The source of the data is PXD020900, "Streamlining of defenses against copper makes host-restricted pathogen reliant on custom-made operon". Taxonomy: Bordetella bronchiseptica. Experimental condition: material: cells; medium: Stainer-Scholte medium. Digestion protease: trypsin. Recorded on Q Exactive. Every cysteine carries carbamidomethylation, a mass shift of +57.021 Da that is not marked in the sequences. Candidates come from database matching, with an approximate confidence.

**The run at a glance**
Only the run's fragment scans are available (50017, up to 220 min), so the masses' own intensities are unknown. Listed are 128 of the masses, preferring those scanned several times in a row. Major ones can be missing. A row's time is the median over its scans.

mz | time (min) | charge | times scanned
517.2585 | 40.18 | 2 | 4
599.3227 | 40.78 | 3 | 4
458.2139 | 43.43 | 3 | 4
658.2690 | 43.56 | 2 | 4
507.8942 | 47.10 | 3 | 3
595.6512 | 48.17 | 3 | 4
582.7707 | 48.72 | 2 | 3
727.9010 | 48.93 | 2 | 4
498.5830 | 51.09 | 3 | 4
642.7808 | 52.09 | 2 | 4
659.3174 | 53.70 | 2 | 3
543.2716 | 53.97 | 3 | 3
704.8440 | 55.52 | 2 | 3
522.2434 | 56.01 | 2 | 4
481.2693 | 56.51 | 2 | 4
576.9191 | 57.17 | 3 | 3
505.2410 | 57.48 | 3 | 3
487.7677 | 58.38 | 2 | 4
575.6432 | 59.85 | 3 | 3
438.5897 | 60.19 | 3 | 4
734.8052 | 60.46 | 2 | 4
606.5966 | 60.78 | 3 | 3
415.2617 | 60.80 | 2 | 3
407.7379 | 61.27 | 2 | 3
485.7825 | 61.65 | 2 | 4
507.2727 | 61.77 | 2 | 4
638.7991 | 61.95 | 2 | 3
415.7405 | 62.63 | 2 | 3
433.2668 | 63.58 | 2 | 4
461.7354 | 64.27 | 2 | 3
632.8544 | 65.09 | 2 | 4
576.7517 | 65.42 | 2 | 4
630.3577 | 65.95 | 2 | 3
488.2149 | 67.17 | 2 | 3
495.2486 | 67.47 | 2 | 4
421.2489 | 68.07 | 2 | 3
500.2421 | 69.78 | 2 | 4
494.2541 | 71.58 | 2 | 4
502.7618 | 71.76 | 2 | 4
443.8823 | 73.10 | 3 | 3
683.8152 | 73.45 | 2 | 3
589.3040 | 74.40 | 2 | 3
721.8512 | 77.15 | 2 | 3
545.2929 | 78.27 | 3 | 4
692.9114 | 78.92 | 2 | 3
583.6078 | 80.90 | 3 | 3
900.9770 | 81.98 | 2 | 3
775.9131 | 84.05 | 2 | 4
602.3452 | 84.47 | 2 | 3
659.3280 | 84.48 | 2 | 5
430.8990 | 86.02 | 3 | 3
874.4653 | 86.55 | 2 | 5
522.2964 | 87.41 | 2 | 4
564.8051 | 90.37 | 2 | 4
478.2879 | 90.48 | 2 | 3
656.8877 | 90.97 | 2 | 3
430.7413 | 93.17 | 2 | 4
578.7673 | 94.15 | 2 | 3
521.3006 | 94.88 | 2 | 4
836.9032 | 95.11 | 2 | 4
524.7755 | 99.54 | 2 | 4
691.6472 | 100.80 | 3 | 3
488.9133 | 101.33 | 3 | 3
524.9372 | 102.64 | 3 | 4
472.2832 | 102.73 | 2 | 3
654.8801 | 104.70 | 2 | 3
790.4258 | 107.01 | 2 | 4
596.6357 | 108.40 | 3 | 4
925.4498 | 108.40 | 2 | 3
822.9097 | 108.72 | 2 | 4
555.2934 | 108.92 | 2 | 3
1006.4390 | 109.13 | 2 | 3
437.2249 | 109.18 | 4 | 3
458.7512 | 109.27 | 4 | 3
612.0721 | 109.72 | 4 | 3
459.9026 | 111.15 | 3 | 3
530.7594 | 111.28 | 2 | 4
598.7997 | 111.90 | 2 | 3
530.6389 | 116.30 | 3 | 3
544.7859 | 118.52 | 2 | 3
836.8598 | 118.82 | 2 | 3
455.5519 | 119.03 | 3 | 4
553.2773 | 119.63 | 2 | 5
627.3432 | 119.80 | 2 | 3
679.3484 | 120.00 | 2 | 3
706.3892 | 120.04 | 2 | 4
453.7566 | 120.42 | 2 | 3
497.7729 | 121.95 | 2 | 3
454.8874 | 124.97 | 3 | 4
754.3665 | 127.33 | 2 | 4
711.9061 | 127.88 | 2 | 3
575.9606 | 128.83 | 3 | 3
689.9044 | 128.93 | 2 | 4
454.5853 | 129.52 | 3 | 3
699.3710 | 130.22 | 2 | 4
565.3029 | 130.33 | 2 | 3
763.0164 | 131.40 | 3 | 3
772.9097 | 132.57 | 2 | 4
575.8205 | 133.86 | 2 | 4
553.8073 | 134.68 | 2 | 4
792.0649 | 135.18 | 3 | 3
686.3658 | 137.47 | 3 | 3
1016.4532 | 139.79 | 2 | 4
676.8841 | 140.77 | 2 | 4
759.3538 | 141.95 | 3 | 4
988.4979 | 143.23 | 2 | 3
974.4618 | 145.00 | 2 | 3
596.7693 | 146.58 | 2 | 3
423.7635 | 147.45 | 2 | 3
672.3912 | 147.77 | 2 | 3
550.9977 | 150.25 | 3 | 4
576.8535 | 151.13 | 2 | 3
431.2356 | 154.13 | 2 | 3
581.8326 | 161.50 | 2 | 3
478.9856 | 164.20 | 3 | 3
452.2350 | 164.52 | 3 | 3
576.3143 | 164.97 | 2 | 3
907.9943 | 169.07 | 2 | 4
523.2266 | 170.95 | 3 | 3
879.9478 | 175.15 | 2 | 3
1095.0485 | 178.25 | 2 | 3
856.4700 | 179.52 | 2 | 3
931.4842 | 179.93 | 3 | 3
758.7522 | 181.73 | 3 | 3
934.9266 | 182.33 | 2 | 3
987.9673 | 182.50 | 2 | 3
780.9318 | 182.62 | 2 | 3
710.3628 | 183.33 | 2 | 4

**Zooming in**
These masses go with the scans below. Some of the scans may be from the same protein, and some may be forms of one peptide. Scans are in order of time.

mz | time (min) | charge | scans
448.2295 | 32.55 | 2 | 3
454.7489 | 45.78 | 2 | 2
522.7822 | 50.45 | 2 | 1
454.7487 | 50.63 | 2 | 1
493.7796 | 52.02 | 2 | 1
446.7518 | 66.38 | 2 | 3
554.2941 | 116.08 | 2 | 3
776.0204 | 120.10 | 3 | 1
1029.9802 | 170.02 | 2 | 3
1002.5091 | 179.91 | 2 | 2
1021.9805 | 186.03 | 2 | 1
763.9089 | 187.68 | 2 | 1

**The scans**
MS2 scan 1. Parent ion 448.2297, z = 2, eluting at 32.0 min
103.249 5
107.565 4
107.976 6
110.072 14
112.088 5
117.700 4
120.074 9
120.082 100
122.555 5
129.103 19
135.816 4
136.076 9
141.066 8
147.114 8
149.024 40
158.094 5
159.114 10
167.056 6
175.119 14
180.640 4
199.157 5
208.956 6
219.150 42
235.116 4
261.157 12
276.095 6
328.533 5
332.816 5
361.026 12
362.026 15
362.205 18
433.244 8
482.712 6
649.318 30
Putative peptide: FVSEATGGK
Probability correct: 0.99
Other contenders: nothing close
What each peak is:
imm. F	120.082
y1-H2O	129.103
y1	147.114
a2	219.150
y3	261.157
y4	362.205
y5	433.244
y7	649.318

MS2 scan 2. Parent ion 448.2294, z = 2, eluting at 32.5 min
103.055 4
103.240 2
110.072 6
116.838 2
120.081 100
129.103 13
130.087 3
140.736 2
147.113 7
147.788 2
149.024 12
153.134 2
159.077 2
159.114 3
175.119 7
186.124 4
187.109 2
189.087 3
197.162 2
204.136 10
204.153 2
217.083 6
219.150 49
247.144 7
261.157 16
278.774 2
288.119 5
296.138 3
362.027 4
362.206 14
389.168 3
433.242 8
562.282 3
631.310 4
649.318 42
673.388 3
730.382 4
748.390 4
The same precursor as scan 1. Recurring here: that scan's y1, y3, y4, y5 and y7.
Putative peptide: FVSEATGGK
Probability correct: 0.99
Other contenders: nothing close
What each peak is:
imm. F	120.081
y1-H2O	129.103
y1-NH3	130.087
y1	147.113
internal TG	159.077
y2-H2O	186.124
y2-NH3	187.109
internal SE-CO	189.087
y2	204.136
internal SE	217.083
a2	219.150
b2	247.144
y3	261.157
internal SEA	288.119
y4	362.206
internal SEAT	389.168
y5	433.242
y6	562.282
y7-H2O	631.310
y7	649.318
y8-H2O	730.382
y8	748.390

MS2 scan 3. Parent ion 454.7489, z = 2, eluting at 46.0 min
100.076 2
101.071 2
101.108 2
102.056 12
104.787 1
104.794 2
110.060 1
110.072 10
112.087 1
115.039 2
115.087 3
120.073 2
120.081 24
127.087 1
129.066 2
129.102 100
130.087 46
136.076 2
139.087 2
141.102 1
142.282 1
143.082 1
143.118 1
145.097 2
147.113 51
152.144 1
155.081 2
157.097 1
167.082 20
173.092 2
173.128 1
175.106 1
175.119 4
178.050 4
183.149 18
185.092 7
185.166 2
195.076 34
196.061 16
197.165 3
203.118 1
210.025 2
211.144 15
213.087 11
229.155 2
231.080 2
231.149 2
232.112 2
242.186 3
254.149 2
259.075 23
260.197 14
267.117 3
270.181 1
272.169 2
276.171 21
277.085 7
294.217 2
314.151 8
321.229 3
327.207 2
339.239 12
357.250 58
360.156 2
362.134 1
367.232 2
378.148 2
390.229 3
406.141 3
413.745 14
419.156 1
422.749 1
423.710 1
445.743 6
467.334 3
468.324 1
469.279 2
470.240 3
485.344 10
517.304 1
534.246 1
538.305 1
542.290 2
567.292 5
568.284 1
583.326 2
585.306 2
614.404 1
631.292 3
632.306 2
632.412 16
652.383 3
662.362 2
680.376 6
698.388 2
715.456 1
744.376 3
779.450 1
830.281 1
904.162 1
Putative peptide: EM[Oxidation]FKPLK
Probability correct: 0.99
Other contenders: nothing close
What each peak is:
imm. K	101.108
a1	102.056
imm. F	120.081
y1-H2O	129.102
y1-NH3	130.087
y1	147.113
internal PL-CO	183.149
internal PL	211.144
b2-CH4SO	213.087
y2-H2O	242.186
b2-H2O	259.075
y2	260.197
internal FK	276.171
b2	277.085
y3-H2O	339.239
y3	357.250
b3-CH4SO	360.156
y6++	390.229
b3-H2O	406.141
p-CH4SO++	422.749
p-H2O++	445.743
y4-H2O	467.334
y4	485.344
b5-CH4SO	585.306
b5-H2O	631.292
y5	632.412
b6-CH4SO	698.388
b6-H2O	744.376
y6	779.450

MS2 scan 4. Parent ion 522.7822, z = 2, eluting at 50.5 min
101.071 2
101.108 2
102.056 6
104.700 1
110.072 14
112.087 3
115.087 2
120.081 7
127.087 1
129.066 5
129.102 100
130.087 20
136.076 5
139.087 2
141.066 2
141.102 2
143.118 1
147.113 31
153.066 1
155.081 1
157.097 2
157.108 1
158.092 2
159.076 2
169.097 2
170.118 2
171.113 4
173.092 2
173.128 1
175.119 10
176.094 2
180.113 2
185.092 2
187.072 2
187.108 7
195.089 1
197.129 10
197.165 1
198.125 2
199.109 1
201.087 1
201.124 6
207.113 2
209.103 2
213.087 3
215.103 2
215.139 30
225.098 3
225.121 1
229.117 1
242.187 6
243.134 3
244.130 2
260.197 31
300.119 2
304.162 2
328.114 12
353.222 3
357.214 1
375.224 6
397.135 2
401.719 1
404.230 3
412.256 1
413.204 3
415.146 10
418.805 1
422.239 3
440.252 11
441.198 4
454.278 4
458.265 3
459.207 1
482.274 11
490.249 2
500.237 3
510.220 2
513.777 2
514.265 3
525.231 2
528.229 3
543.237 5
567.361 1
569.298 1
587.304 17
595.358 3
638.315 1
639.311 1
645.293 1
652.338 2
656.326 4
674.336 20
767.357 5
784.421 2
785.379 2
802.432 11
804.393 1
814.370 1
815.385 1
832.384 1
Putative peptide: EIKSPDDLK
Probability correct: 0.99
Other contenders: nothing close
What each peak is:
imm. K	101.108
a1	102.056
y1-H2O	129.102
y1-NH3	130.087
y1	147.113
internal SP-CO	157.097
internal SP	185.092
internal DL-CO	201.124
internal PD	213.087
a2	215.139
b2-H2O	225.121
internal DL	229.117
y2-H2O	242.187
b2	243.134
y2	260.197
internal SPD	300.119
internal PDD	328.114
b3-H2O	353.222
y3-H2O	357.214
y3	375.224
y7++	401.719
internal SPDD	415.146
b4-H2O	440.252
internal PDDL	441.198
b4	458.265
y4	490.249
p-H2O++	513.777
p-NH3++	514.265
y5-H2O	569.298
y5	587.304
y6-H2O	656.326
y6	674.336
b7-H2O	767.357
y7-H2O	784.421
y7	802.432

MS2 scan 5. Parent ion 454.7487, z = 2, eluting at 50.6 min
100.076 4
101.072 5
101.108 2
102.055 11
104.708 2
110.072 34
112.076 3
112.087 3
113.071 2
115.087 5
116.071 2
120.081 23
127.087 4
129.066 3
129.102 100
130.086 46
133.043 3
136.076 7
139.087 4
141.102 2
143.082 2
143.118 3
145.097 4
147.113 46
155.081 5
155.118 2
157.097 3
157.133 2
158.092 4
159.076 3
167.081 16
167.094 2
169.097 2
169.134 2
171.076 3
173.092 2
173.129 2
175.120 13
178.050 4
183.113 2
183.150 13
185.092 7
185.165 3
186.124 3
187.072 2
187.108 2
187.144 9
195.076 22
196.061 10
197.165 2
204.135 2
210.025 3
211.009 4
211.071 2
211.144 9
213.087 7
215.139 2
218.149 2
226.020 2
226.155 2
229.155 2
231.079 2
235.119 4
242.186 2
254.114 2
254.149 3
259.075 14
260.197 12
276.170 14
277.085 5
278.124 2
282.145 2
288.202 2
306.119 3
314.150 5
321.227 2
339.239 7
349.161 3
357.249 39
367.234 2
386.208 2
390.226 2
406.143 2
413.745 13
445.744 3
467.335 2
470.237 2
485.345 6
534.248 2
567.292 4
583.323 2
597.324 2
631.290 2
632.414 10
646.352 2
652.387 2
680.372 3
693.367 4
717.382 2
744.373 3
The same precursor as scan 3, but 5 min later. Shared peaks include that scan's b2, y1, y2, y3, y4, y5 and y6++.
Putative peptide: EM[Oxidation]FKPLK
Probability correct: 0.99
Other contenders: nothing close
What each peak is:
imm. K	101.108
a1	102.055
imm. F	120.081
y1-H2O	129.102
y1-NH3	130.086
y1	147.113
b2-CH4SO	213.087
y2-H2O	242.186
b2-H2O	259.075
y2	260.197
b2	277.085
y3-H2O	339.239
y3	357.249
y6++	390.226
b3-H2O	406.143
p-H2O++	445.744
y4-H2O	467.335
y4	485.345
b5-H2O	631.290
y5	632.414
b6-H2O	744.373

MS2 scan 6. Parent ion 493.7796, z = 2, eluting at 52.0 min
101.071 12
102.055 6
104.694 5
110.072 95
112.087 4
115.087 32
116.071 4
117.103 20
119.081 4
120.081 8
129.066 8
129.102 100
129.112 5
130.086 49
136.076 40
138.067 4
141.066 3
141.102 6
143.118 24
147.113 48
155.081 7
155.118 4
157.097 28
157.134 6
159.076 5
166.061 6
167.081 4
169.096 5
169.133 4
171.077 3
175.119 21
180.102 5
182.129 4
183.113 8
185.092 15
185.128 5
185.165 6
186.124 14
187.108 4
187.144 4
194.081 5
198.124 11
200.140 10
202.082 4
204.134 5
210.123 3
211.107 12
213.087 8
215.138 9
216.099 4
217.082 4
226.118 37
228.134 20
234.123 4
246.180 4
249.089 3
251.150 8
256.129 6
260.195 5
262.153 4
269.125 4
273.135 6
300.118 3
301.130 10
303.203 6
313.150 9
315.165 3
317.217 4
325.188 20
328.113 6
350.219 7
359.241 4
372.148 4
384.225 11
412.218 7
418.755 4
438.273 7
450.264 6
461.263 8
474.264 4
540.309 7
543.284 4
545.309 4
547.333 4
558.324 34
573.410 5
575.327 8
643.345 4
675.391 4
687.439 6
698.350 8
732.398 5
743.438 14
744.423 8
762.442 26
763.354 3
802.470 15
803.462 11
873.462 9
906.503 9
Putative peptide: SPDD[Methyl]LKGLK
Probability correct: 0.55
Other contenders: SPDDLK[Methyl]GLK - 0.30
The peaks do not settle the modification site.
What each peak is, assuming the first:
y1-H2O	129.102
y1-NH3	130.086
y1	147.113
a2	157.097
b2-H2O	167.081
b2	185.092
y2	260.195
b3	300.118
y3	317.217
b8-NH3++	412.218
y8++	450.264
y6	687.439
y7	802.470

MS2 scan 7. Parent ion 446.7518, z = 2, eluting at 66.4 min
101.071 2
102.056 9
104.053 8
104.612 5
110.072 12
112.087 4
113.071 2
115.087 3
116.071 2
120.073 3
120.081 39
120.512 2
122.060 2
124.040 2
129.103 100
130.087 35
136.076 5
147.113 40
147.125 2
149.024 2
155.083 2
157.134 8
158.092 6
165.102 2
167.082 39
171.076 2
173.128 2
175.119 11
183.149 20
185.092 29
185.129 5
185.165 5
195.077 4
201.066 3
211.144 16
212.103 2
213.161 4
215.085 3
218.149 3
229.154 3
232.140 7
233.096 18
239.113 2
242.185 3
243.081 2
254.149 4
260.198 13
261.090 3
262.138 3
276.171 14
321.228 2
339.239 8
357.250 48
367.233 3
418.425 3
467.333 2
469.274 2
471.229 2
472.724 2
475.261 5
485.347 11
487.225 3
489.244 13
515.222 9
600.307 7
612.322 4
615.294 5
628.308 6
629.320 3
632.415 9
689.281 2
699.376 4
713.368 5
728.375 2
Relative to scan 5, this peptide measures about 15.99 Da lighter. Shared peaks include scan 5's y1, y2, y3, y4 and y5. Moved by the same mass: scan 5's b2 to 261.090.
Putative peptide: EMFKPLK
Probability correct: 0.99
Other contenders: nothing close
What each peak is:
a1	102.056
imm. M	104.053
imm. F	120.081
y1-H2O	129.103
y1-NH3	130.087
y1	147.113
a2	233.096
y2-H2O	242.185
b2-H2O	243.081
y2	260.198
b2	261.090
y3-H2O	339.239
y3	357.250
y4-H2O	467.333
y4	485.347
b5-H2O	615.294
y5	632.415
b6-H2O	728.375

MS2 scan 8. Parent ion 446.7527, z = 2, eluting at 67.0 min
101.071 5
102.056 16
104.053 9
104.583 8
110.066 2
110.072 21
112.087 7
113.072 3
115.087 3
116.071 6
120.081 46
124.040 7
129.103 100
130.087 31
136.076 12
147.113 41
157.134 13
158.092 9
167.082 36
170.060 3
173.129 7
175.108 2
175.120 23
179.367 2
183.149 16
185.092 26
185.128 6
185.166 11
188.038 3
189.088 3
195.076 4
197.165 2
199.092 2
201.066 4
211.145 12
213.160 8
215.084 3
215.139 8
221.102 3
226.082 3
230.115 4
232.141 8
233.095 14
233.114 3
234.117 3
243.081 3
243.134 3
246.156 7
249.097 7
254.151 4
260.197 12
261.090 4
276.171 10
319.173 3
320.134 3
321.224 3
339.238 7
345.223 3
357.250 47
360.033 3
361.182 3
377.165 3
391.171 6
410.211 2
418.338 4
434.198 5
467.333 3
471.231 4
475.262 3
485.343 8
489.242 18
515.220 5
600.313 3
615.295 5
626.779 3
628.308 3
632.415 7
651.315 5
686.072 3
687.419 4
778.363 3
The same precursor as scan 7. The peaks in common include that scan's b2, y1, y2, y3, y4 and y5.
Putative peptide: EMFKPLK
Probability correct: 0.98
Other contenders: nothing close
What each peak is:
a1	102.056
imm. M	104.053
imm. F	120.081
y1-H2O	129.103
y1-NH3	130.087
y1	147.113
a2	233.095
b2-H2O	243.081
y2	260.197
b2	261.090
y3-H2O	339.238
y3	357.250
y4-H2O	467.333
y4	485.343
b5-H2O	615.295
y5	632.415

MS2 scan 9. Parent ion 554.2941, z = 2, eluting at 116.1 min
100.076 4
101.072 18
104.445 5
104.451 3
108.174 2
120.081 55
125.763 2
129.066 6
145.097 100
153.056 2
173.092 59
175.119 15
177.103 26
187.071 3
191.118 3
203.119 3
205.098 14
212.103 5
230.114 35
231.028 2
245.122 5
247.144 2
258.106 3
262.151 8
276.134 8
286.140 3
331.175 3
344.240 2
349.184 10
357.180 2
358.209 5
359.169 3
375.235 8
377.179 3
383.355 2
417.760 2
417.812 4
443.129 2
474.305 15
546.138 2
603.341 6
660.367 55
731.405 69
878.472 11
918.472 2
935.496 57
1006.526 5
Putative peptide: TAGFAGEVLSR
Probability correct: 0.99
Other contenders: nothing close
What each peak is:
internal AG-CO	101.072
imm. F	120.081
internal AG	129.066
a2	145.097
b2	173.092
y1	175.119
internal GF-CO	177.103
internal GE	187.071
internal GF	205.098
b3-H2O	212.103
b3	230.114
y2-NH3	245.122
y2	262.151
internal AGF	276.134
internal GEV	286.140
a4	349.184
internal AGEV	357.180
y3-NH3	358.209
b4-H2O	359.169
y3	375.235
b4	377.179
y4	474.305
y5	603.341
y6	660.367
y7	731.405
y8	878.472
y9-NH3	918.472
y9	935.496
y10	1006.526

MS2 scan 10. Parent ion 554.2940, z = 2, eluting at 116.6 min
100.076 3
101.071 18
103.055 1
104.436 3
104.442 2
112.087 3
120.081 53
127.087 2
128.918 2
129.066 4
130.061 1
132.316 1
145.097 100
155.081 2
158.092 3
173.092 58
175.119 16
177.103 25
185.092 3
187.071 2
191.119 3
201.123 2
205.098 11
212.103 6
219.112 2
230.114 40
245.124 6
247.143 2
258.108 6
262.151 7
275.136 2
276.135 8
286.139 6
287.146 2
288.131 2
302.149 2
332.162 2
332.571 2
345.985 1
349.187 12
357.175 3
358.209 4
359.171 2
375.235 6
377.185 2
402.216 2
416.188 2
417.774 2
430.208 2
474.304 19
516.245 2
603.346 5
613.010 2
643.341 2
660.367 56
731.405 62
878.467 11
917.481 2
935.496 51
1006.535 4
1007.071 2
The same precursor as scan 9. The peaks in common include scan 9's y3, y4, y5, y6, y7, y8, y9 and y10.
Putative peptide: TAGFAGEVLSR
Probability correct: 0.99
Other contenders: nothing close
What each peak is:
internal AG-CO	101.071
imm. R-NH3	112.087
imm. F	120.081
internal AG	129.066
a2	145.097
b2-H2O	155.081
y1-NH3	158.092
b2	173.092
y1	175.119
internal GF-CO	177.103
internal GE	187.071
internal FA-CO	191.119
internal LS	201.123
internal GF	205.098
b3-H2O	212.103
internal FA	219.112
b3	230.114
y2-NH3	245.124
internal AGE	258.108
y2	262.151
internal AGF	276.135
internal GEV	286.139
a4	349.187
internal AGEV	357.175
y3-NH3	358.209
b4-H2O	359.171
y3	375.235
b4	377.185
b5-H2O	430.208
y4	474.304
y5	603.346
y6-NH3	643.341
y6	660.367
y7	731.405
y8	878.467
y9-H2O	917.481
y9	935.496
y10	1006.535

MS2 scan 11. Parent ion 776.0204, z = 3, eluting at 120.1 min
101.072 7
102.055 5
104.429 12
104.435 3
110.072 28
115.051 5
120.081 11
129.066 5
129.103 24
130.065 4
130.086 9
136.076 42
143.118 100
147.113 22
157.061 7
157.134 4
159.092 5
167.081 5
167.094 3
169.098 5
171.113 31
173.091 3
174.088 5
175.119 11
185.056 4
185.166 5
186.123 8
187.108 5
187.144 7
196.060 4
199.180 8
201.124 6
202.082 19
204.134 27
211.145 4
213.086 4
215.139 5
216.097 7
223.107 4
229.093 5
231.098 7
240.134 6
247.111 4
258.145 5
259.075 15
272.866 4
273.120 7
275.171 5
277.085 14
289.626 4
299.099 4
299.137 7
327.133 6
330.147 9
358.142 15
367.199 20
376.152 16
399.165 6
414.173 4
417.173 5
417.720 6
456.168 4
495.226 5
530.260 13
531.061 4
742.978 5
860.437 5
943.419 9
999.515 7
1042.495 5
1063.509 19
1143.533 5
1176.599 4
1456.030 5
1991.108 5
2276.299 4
Putative peptide: AVSNNTIECGHTVSYYYYGK
Probability correct: 0.90
Other contenders: nothing close
What each peak is:
imm. E	102.055
imm. H	110.072
y1-H2O	129.103
y1-NH3	130.086
imm. Y	136.076
a2	143.118
y1	147.113
b2	171.113
internal SN-CO	174.088
y2-H2O	186.123
y2-NH3	187.108
internal TI-CO	187.144
internal TV	201.124
internal SN	202.082
y2	204.134
internal TI	215.139
internal NT	216.097
internal NN	229.093
b3-H2O	240.134
b3	258.145
internal YY-CO	299.137
internal YY	327.133
y3	367.199
internal SNNT	417.173
internal CGHT	456.168
y4	530.260
y7	943.419
y8	1042.495
y9	1143.533

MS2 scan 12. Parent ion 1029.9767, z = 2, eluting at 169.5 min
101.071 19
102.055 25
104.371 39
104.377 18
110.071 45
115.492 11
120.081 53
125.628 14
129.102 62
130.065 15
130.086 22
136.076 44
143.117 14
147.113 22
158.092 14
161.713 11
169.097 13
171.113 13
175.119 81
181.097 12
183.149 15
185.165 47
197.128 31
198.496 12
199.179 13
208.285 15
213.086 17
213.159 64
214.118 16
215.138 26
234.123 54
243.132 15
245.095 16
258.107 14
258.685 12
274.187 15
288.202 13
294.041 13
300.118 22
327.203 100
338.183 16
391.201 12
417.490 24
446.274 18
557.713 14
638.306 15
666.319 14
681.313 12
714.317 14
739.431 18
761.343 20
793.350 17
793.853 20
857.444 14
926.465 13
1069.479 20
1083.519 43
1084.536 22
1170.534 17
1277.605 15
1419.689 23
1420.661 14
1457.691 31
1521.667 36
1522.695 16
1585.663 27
Putative peptide: IVNFPM[Oxidation]GNTGVQM[Oxidation]GGWYR
Probability correct: 0.90
Other contenders: nothing close
What each peak is:
imm. Q	101.071
imm. F	120.081
imm. Y	136.076
y1-NH3	158.092
y1	175.119
a2	185.165
b2	213.159
b3	327.203
y2	338.183
y5	638.306
y14-CH4SO++	761.343
y14++	793.350
y14++ 13C	793.853
b9-CH4SO	926.465
y9	1069.479
y10	1170.534
y12-CH4SO	1277.605
y14	1585.663

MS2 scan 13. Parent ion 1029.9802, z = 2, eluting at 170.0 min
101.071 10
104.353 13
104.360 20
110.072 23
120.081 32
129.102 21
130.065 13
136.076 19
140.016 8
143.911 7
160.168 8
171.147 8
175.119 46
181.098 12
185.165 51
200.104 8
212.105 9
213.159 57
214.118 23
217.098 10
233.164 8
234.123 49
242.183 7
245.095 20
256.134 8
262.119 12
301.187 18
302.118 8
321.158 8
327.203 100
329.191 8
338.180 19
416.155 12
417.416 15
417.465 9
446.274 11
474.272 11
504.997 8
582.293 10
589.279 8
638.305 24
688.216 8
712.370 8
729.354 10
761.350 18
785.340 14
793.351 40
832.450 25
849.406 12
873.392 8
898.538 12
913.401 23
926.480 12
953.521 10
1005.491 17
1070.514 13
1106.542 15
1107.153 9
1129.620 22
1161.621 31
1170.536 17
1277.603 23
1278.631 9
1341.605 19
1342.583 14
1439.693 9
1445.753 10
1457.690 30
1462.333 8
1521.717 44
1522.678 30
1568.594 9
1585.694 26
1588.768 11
The same precursor as scan 12. The peaks in common include that scan's b2, b3, y1, y2, y5, y10, y14 and y14++.
Putative peptide: IVNFPM[Oxidation]GNTGVQM[Oxidation]GGWYR
Probability correct: 0.99
Other contenders: nothing close
What each peak is:
imm. Q	101.071
imm. F	120.081
imm. Y	136.076
y1	175.119
a2	185.165
b2	213.159
internal PM[Oxidation]G	302.118
y2-NH3	321.158
b3	327.203
y2	338.180
a4	446.274
b4	474.272
y5	638.305
y14-CH4SO++	761.350
y6	785.340
y14++	793.351
y7-CH4SO	849.406
y7	913.401
b9-CH4SO	926.480
y9-CH4SO	1005.491
y10-CH4SO	1106.542
y10	1170.536
y12-CH4SO	1277.603
y12	1341.605
y14	1585.694

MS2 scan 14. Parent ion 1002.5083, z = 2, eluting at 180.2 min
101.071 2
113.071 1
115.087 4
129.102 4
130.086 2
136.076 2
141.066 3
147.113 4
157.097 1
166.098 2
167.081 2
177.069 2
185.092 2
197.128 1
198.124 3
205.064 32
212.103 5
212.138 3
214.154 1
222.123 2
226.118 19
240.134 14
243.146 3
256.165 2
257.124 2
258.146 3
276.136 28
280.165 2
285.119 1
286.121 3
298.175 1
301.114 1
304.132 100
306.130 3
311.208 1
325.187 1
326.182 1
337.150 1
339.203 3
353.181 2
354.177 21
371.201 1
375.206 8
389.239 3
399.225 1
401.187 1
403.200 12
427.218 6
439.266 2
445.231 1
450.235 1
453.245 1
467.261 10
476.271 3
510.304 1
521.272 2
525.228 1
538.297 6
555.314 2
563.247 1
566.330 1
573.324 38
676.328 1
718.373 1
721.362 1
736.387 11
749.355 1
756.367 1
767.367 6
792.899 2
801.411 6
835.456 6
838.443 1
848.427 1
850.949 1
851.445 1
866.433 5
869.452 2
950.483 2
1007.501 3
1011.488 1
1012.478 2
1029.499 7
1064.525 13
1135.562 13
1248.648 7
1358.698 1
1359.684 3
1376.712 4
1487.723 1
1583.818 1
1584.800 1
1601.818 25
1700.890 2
Putative peptide: M[Oxidation]GVVPQQLAGGDVYPSLEK
Probability correct: 0.99
Other contenders: nothing close
What each peak is:
imm. Q	101.071
y1-H2O	129.102
y1-NH3	130.086
imm. Y	136.076
b2-CH4SO	141.066
y1	147.113
internal GV	157.097
internal PS-H2O	167.081
a2	177.069
internal PS	185.092
internal VP	197.128
internal PQ-CO	198.124
b2	205.064
internal PQ	226.118
b3-CH4SO	240.134
internal GVV	256.165
internal QQ	257.124
y2-H2O	258.146
a3	276.136
internal PSL-H2O	280.165
b3-H2O	286.121
internal PSL	298.175
internal AGGD	301.114
b3	304.132
internal VPQ	325.187
b4-CH4SO	339.203
internal PQQ	354.177
a4	375.206
y3	389.239
b4	403.200
internal PSLE	427.218
internal VPQQ	453.245
internal PQQL	467.261
y4	476.271
internal PQQLA	538.297
y5-H2O	555.314
y5	573.324
y6-H2O	718.373
y6	736.387
b7	756.367
y15-NH3++	792.899
y15++	801.411
y7	835.456
y16++	850.949
b8-H2O	851.445
b8	869.452
y8	950.483
y9	1007.501
y10	1064.525
y11	1135.562
y12	1248.648
y13-H2O	1358.698
y13-NH3	1359.684
y13	1376.712
y15-H2O	1583.818
y15-NH3	1584.800
y15	1601.818
y16	1700.890

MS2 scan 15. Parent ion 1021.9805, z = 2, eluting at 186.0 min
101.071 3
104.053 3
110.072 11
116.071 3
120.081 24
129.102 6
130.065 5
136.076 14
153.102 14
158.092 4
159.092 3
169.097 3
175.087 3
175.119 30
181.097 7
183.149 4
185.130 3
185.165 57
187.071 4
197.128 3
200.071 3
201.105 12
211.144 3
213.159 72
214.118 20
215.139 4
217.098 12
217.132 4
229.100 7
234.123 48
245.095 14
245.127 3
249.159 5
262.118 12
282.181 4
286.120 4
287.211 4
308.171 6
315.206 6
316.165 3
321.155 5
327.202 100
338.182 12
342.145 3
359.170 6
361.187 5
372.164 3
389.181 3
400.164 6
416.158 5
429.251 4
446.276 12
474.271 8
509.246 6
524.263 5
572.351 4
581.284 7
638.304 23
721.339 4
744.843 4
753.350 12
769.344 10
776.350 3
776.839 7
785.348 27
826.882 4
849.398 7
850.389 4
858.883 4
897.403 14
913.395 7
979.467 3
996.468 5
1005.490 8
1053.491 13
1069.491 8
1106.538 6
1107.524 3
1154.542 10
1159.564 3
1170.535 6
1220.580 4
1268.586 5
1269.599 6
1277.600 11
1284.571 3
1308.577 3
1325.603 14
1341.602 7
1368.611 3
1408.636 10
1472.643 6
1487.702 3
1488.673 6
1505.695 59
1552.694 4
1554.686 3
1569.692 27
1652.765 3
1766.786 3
Against scan 12, this peptide measures about 15.99 Da lighter. Shared peaks include scan 12's b2, b3, y1, y2 and y5. Moved by the same mass, divided by the ion's charge: that scan's y9 to 1053.491, y10 to 1154.542, y14 to 1569.692, y14++ to 785.348.
Putative peptide: IVNFPM[Oxidation]GNTGVQMGGWYR
Probability correct: 0.99
Other contenders: nothing close
What each peak is:
imm. Q	101.071
imm. M	104.053
imm. F	120.081
imm. Y	136.076
y1-NH3	158.092
imm. W	159.092
y1	175.119
a2	185.165
b2	213.159
internal VN	214.118
internal FP-CO	217.132
internal NF-CO	234.123
internal PM[Oxidation]	245.095
internal FP	245.127
internal NF	262.118
y2-NH3	321.155
b3	327.202
y2	338.182
internal NFP	359.170
internal VNF	361.187
internal PM[Oxidation]GN	416.158
a4	446.276
b4	474.271
y3	524.263
y4	581.284
y5	638.304
y14-CH4SO++	753.350
y6	769.344
y14-H2O++	776.350
y14-NH3++	776.839
y14++	785.348
y15-CH4SO++	826.882
y15++	858.883
y7	897.403
y8	996.468
y9	1053.491
y10	1154.542
y11	1268.586
y11 13C	1269.599
y12-NH3	1308.577
y12	1325.603
y13-CH4SO	1408.636
y13	1472.643
y14-CH4SO	1505.695
y14	1569.692
y15-CH4SO	1652.765

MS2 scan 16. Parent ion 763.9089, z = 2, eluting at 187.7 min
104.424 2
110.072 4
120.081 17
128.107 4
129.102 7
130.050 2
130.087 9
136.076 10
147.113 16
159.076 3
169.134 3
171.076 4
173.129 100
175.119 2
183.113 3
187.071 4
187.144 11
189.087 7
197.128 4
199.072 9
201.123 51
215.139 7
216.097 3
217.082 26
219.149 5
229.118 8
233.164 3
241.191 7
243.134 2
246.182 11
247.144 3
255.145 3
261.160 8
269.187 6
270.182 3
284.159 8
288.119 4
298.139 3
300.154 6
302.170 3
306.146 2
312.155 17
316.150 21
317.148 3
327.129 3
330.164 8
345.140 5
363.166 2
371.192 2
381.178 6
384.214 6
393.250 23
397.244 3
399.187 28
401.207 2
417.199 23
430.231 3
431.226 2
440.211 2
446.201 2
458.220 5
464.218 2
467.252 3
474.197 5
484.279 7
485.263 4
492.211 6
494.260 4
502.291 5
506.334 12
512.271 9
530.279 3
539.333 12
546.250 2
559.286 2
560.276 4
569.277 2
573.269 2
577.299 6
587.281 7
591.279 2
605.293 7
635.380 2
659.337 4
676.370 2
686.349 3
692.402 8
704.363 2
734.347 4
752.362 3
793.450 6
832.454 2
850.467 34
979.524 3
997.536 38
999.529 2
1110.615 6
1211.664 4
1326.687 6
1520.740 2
Putative peptide: SLDTLFGTGEIFVK
Probability correct: 0.99
Other contenders: nothing close
What each peak is:
imm. F	120.081
y1-H2O	129.102
y1-NH3	130.087
y1	147.113
internal GT	159.076
a2	173.129
b2-H2O	183.113
internal GE	187.071
internal TL-CO	187.144
internal DT-CO	189.087
internal TL-H2O	197.128
internal DT-H2O	199.072
b2	201.123
internal TL	215.139
internal GTG	216.097
internal DT	217.082
internal FV-CO	219.149
internal LD	229.118
internal LF-CO	233.164
internal EI	243.134
y2	246.182
internal FV	247.144
internal LF	261.160
internal TGE	288.119
b3-H2O	298.139
internal GEI	300.154
internal FGT	306.146
internal LDT-H2O	312.155
b3	316.150
internal LDT	330.164
internal GTGE	345.140
internal FGTG	363.166
y3	393.250
b4-H2O	399.187
b4	417.199
a5	502.291
y4	506.334
b5-H2O	512.271
b5	530.279
y5	635.380
b6-H2O	659.337
y6	692.402
y7	793.450
y8-H2O	832.454
y8	850.467
y9-H2O	979.524
y9	997.536
y10	1110.615
y11	1211.664
y12	1326.687

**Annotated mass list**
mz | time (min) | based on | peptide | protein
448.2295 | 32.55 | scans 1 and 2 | FVSEATGGK | ABC transporter, substrate-binding protein, family 7 (A0ABR4RIB3)
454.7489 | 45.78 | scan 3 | EM[Oxidation]FKPLK | ABC transporter, substrate-binding protein, family 7 (A0ABR4RIB3)
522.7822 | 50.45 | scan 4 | EIKSPDDLK | ABC transporter, substrate-binding protein, family 7 (A0ABR4RIB3)
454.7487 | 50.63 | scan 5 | EM[Oxidation]FKPLK | ABC transporter, substrate-binding protein, family 7 (A0ABR4RIB3)
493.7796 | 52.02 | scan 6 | SPDD[Methyl]LKGLK (site uncertain) | ABC transporter, substrate-binding protein, family 7 (A0ABR4RIB3)
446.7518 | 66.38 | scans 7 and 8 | EMFKPLK | ABC transporter, substrate-binding protein, family 7 (A0ABR4RIB3)
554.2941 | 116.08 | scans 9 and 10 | TAGFAGEVLSR | ABC transporter, substrate-binding protein, family 7 (A0ABR4RIB3)
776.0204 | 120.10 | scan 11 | AVSNNTIECGHTVSYYYYGK | ABC transporter, substrate-binding protein, family 7 (A0ABR4RIB3)
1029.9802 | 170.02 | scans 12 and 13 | IVNFPM[Oxidation]GNTGVQM[Oxidation]GGWYR | ABC transporter, substrate-binding protein, family 7 (A0ABR4RIB3)
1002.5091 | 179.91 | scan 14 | M[Oxidation]GVVPQQLAGGDVYPSLEK | ABC transporter, substrate-binding protein, family 7 (A0ABR4RIB3)
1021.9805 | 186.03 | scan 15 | IVNFPM[Oxidation]GNTGVQMGGWYR | ABC transporter, substrate-binding protein, family 7 (A0ABR4RIB3)
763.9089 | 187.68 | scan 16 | SLDTLFGTGEIFVK | ABC transporter, substrate-binding protein, family 7 (A0ABR4RIB3)

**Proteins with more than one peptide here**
- Scans 1, 2, 3, 4, 5, 6, 7, 8, 9, 10, 11, 12, 13, 14, 15 and 16: 9 peptides of ABC transporter, substrate-binding protein, family 7 (L490_4178, A0ABR4RIB3). These scans cover residues 44-66, 86-105, 139-163, 165-176 and 179-208 of its 365 residues.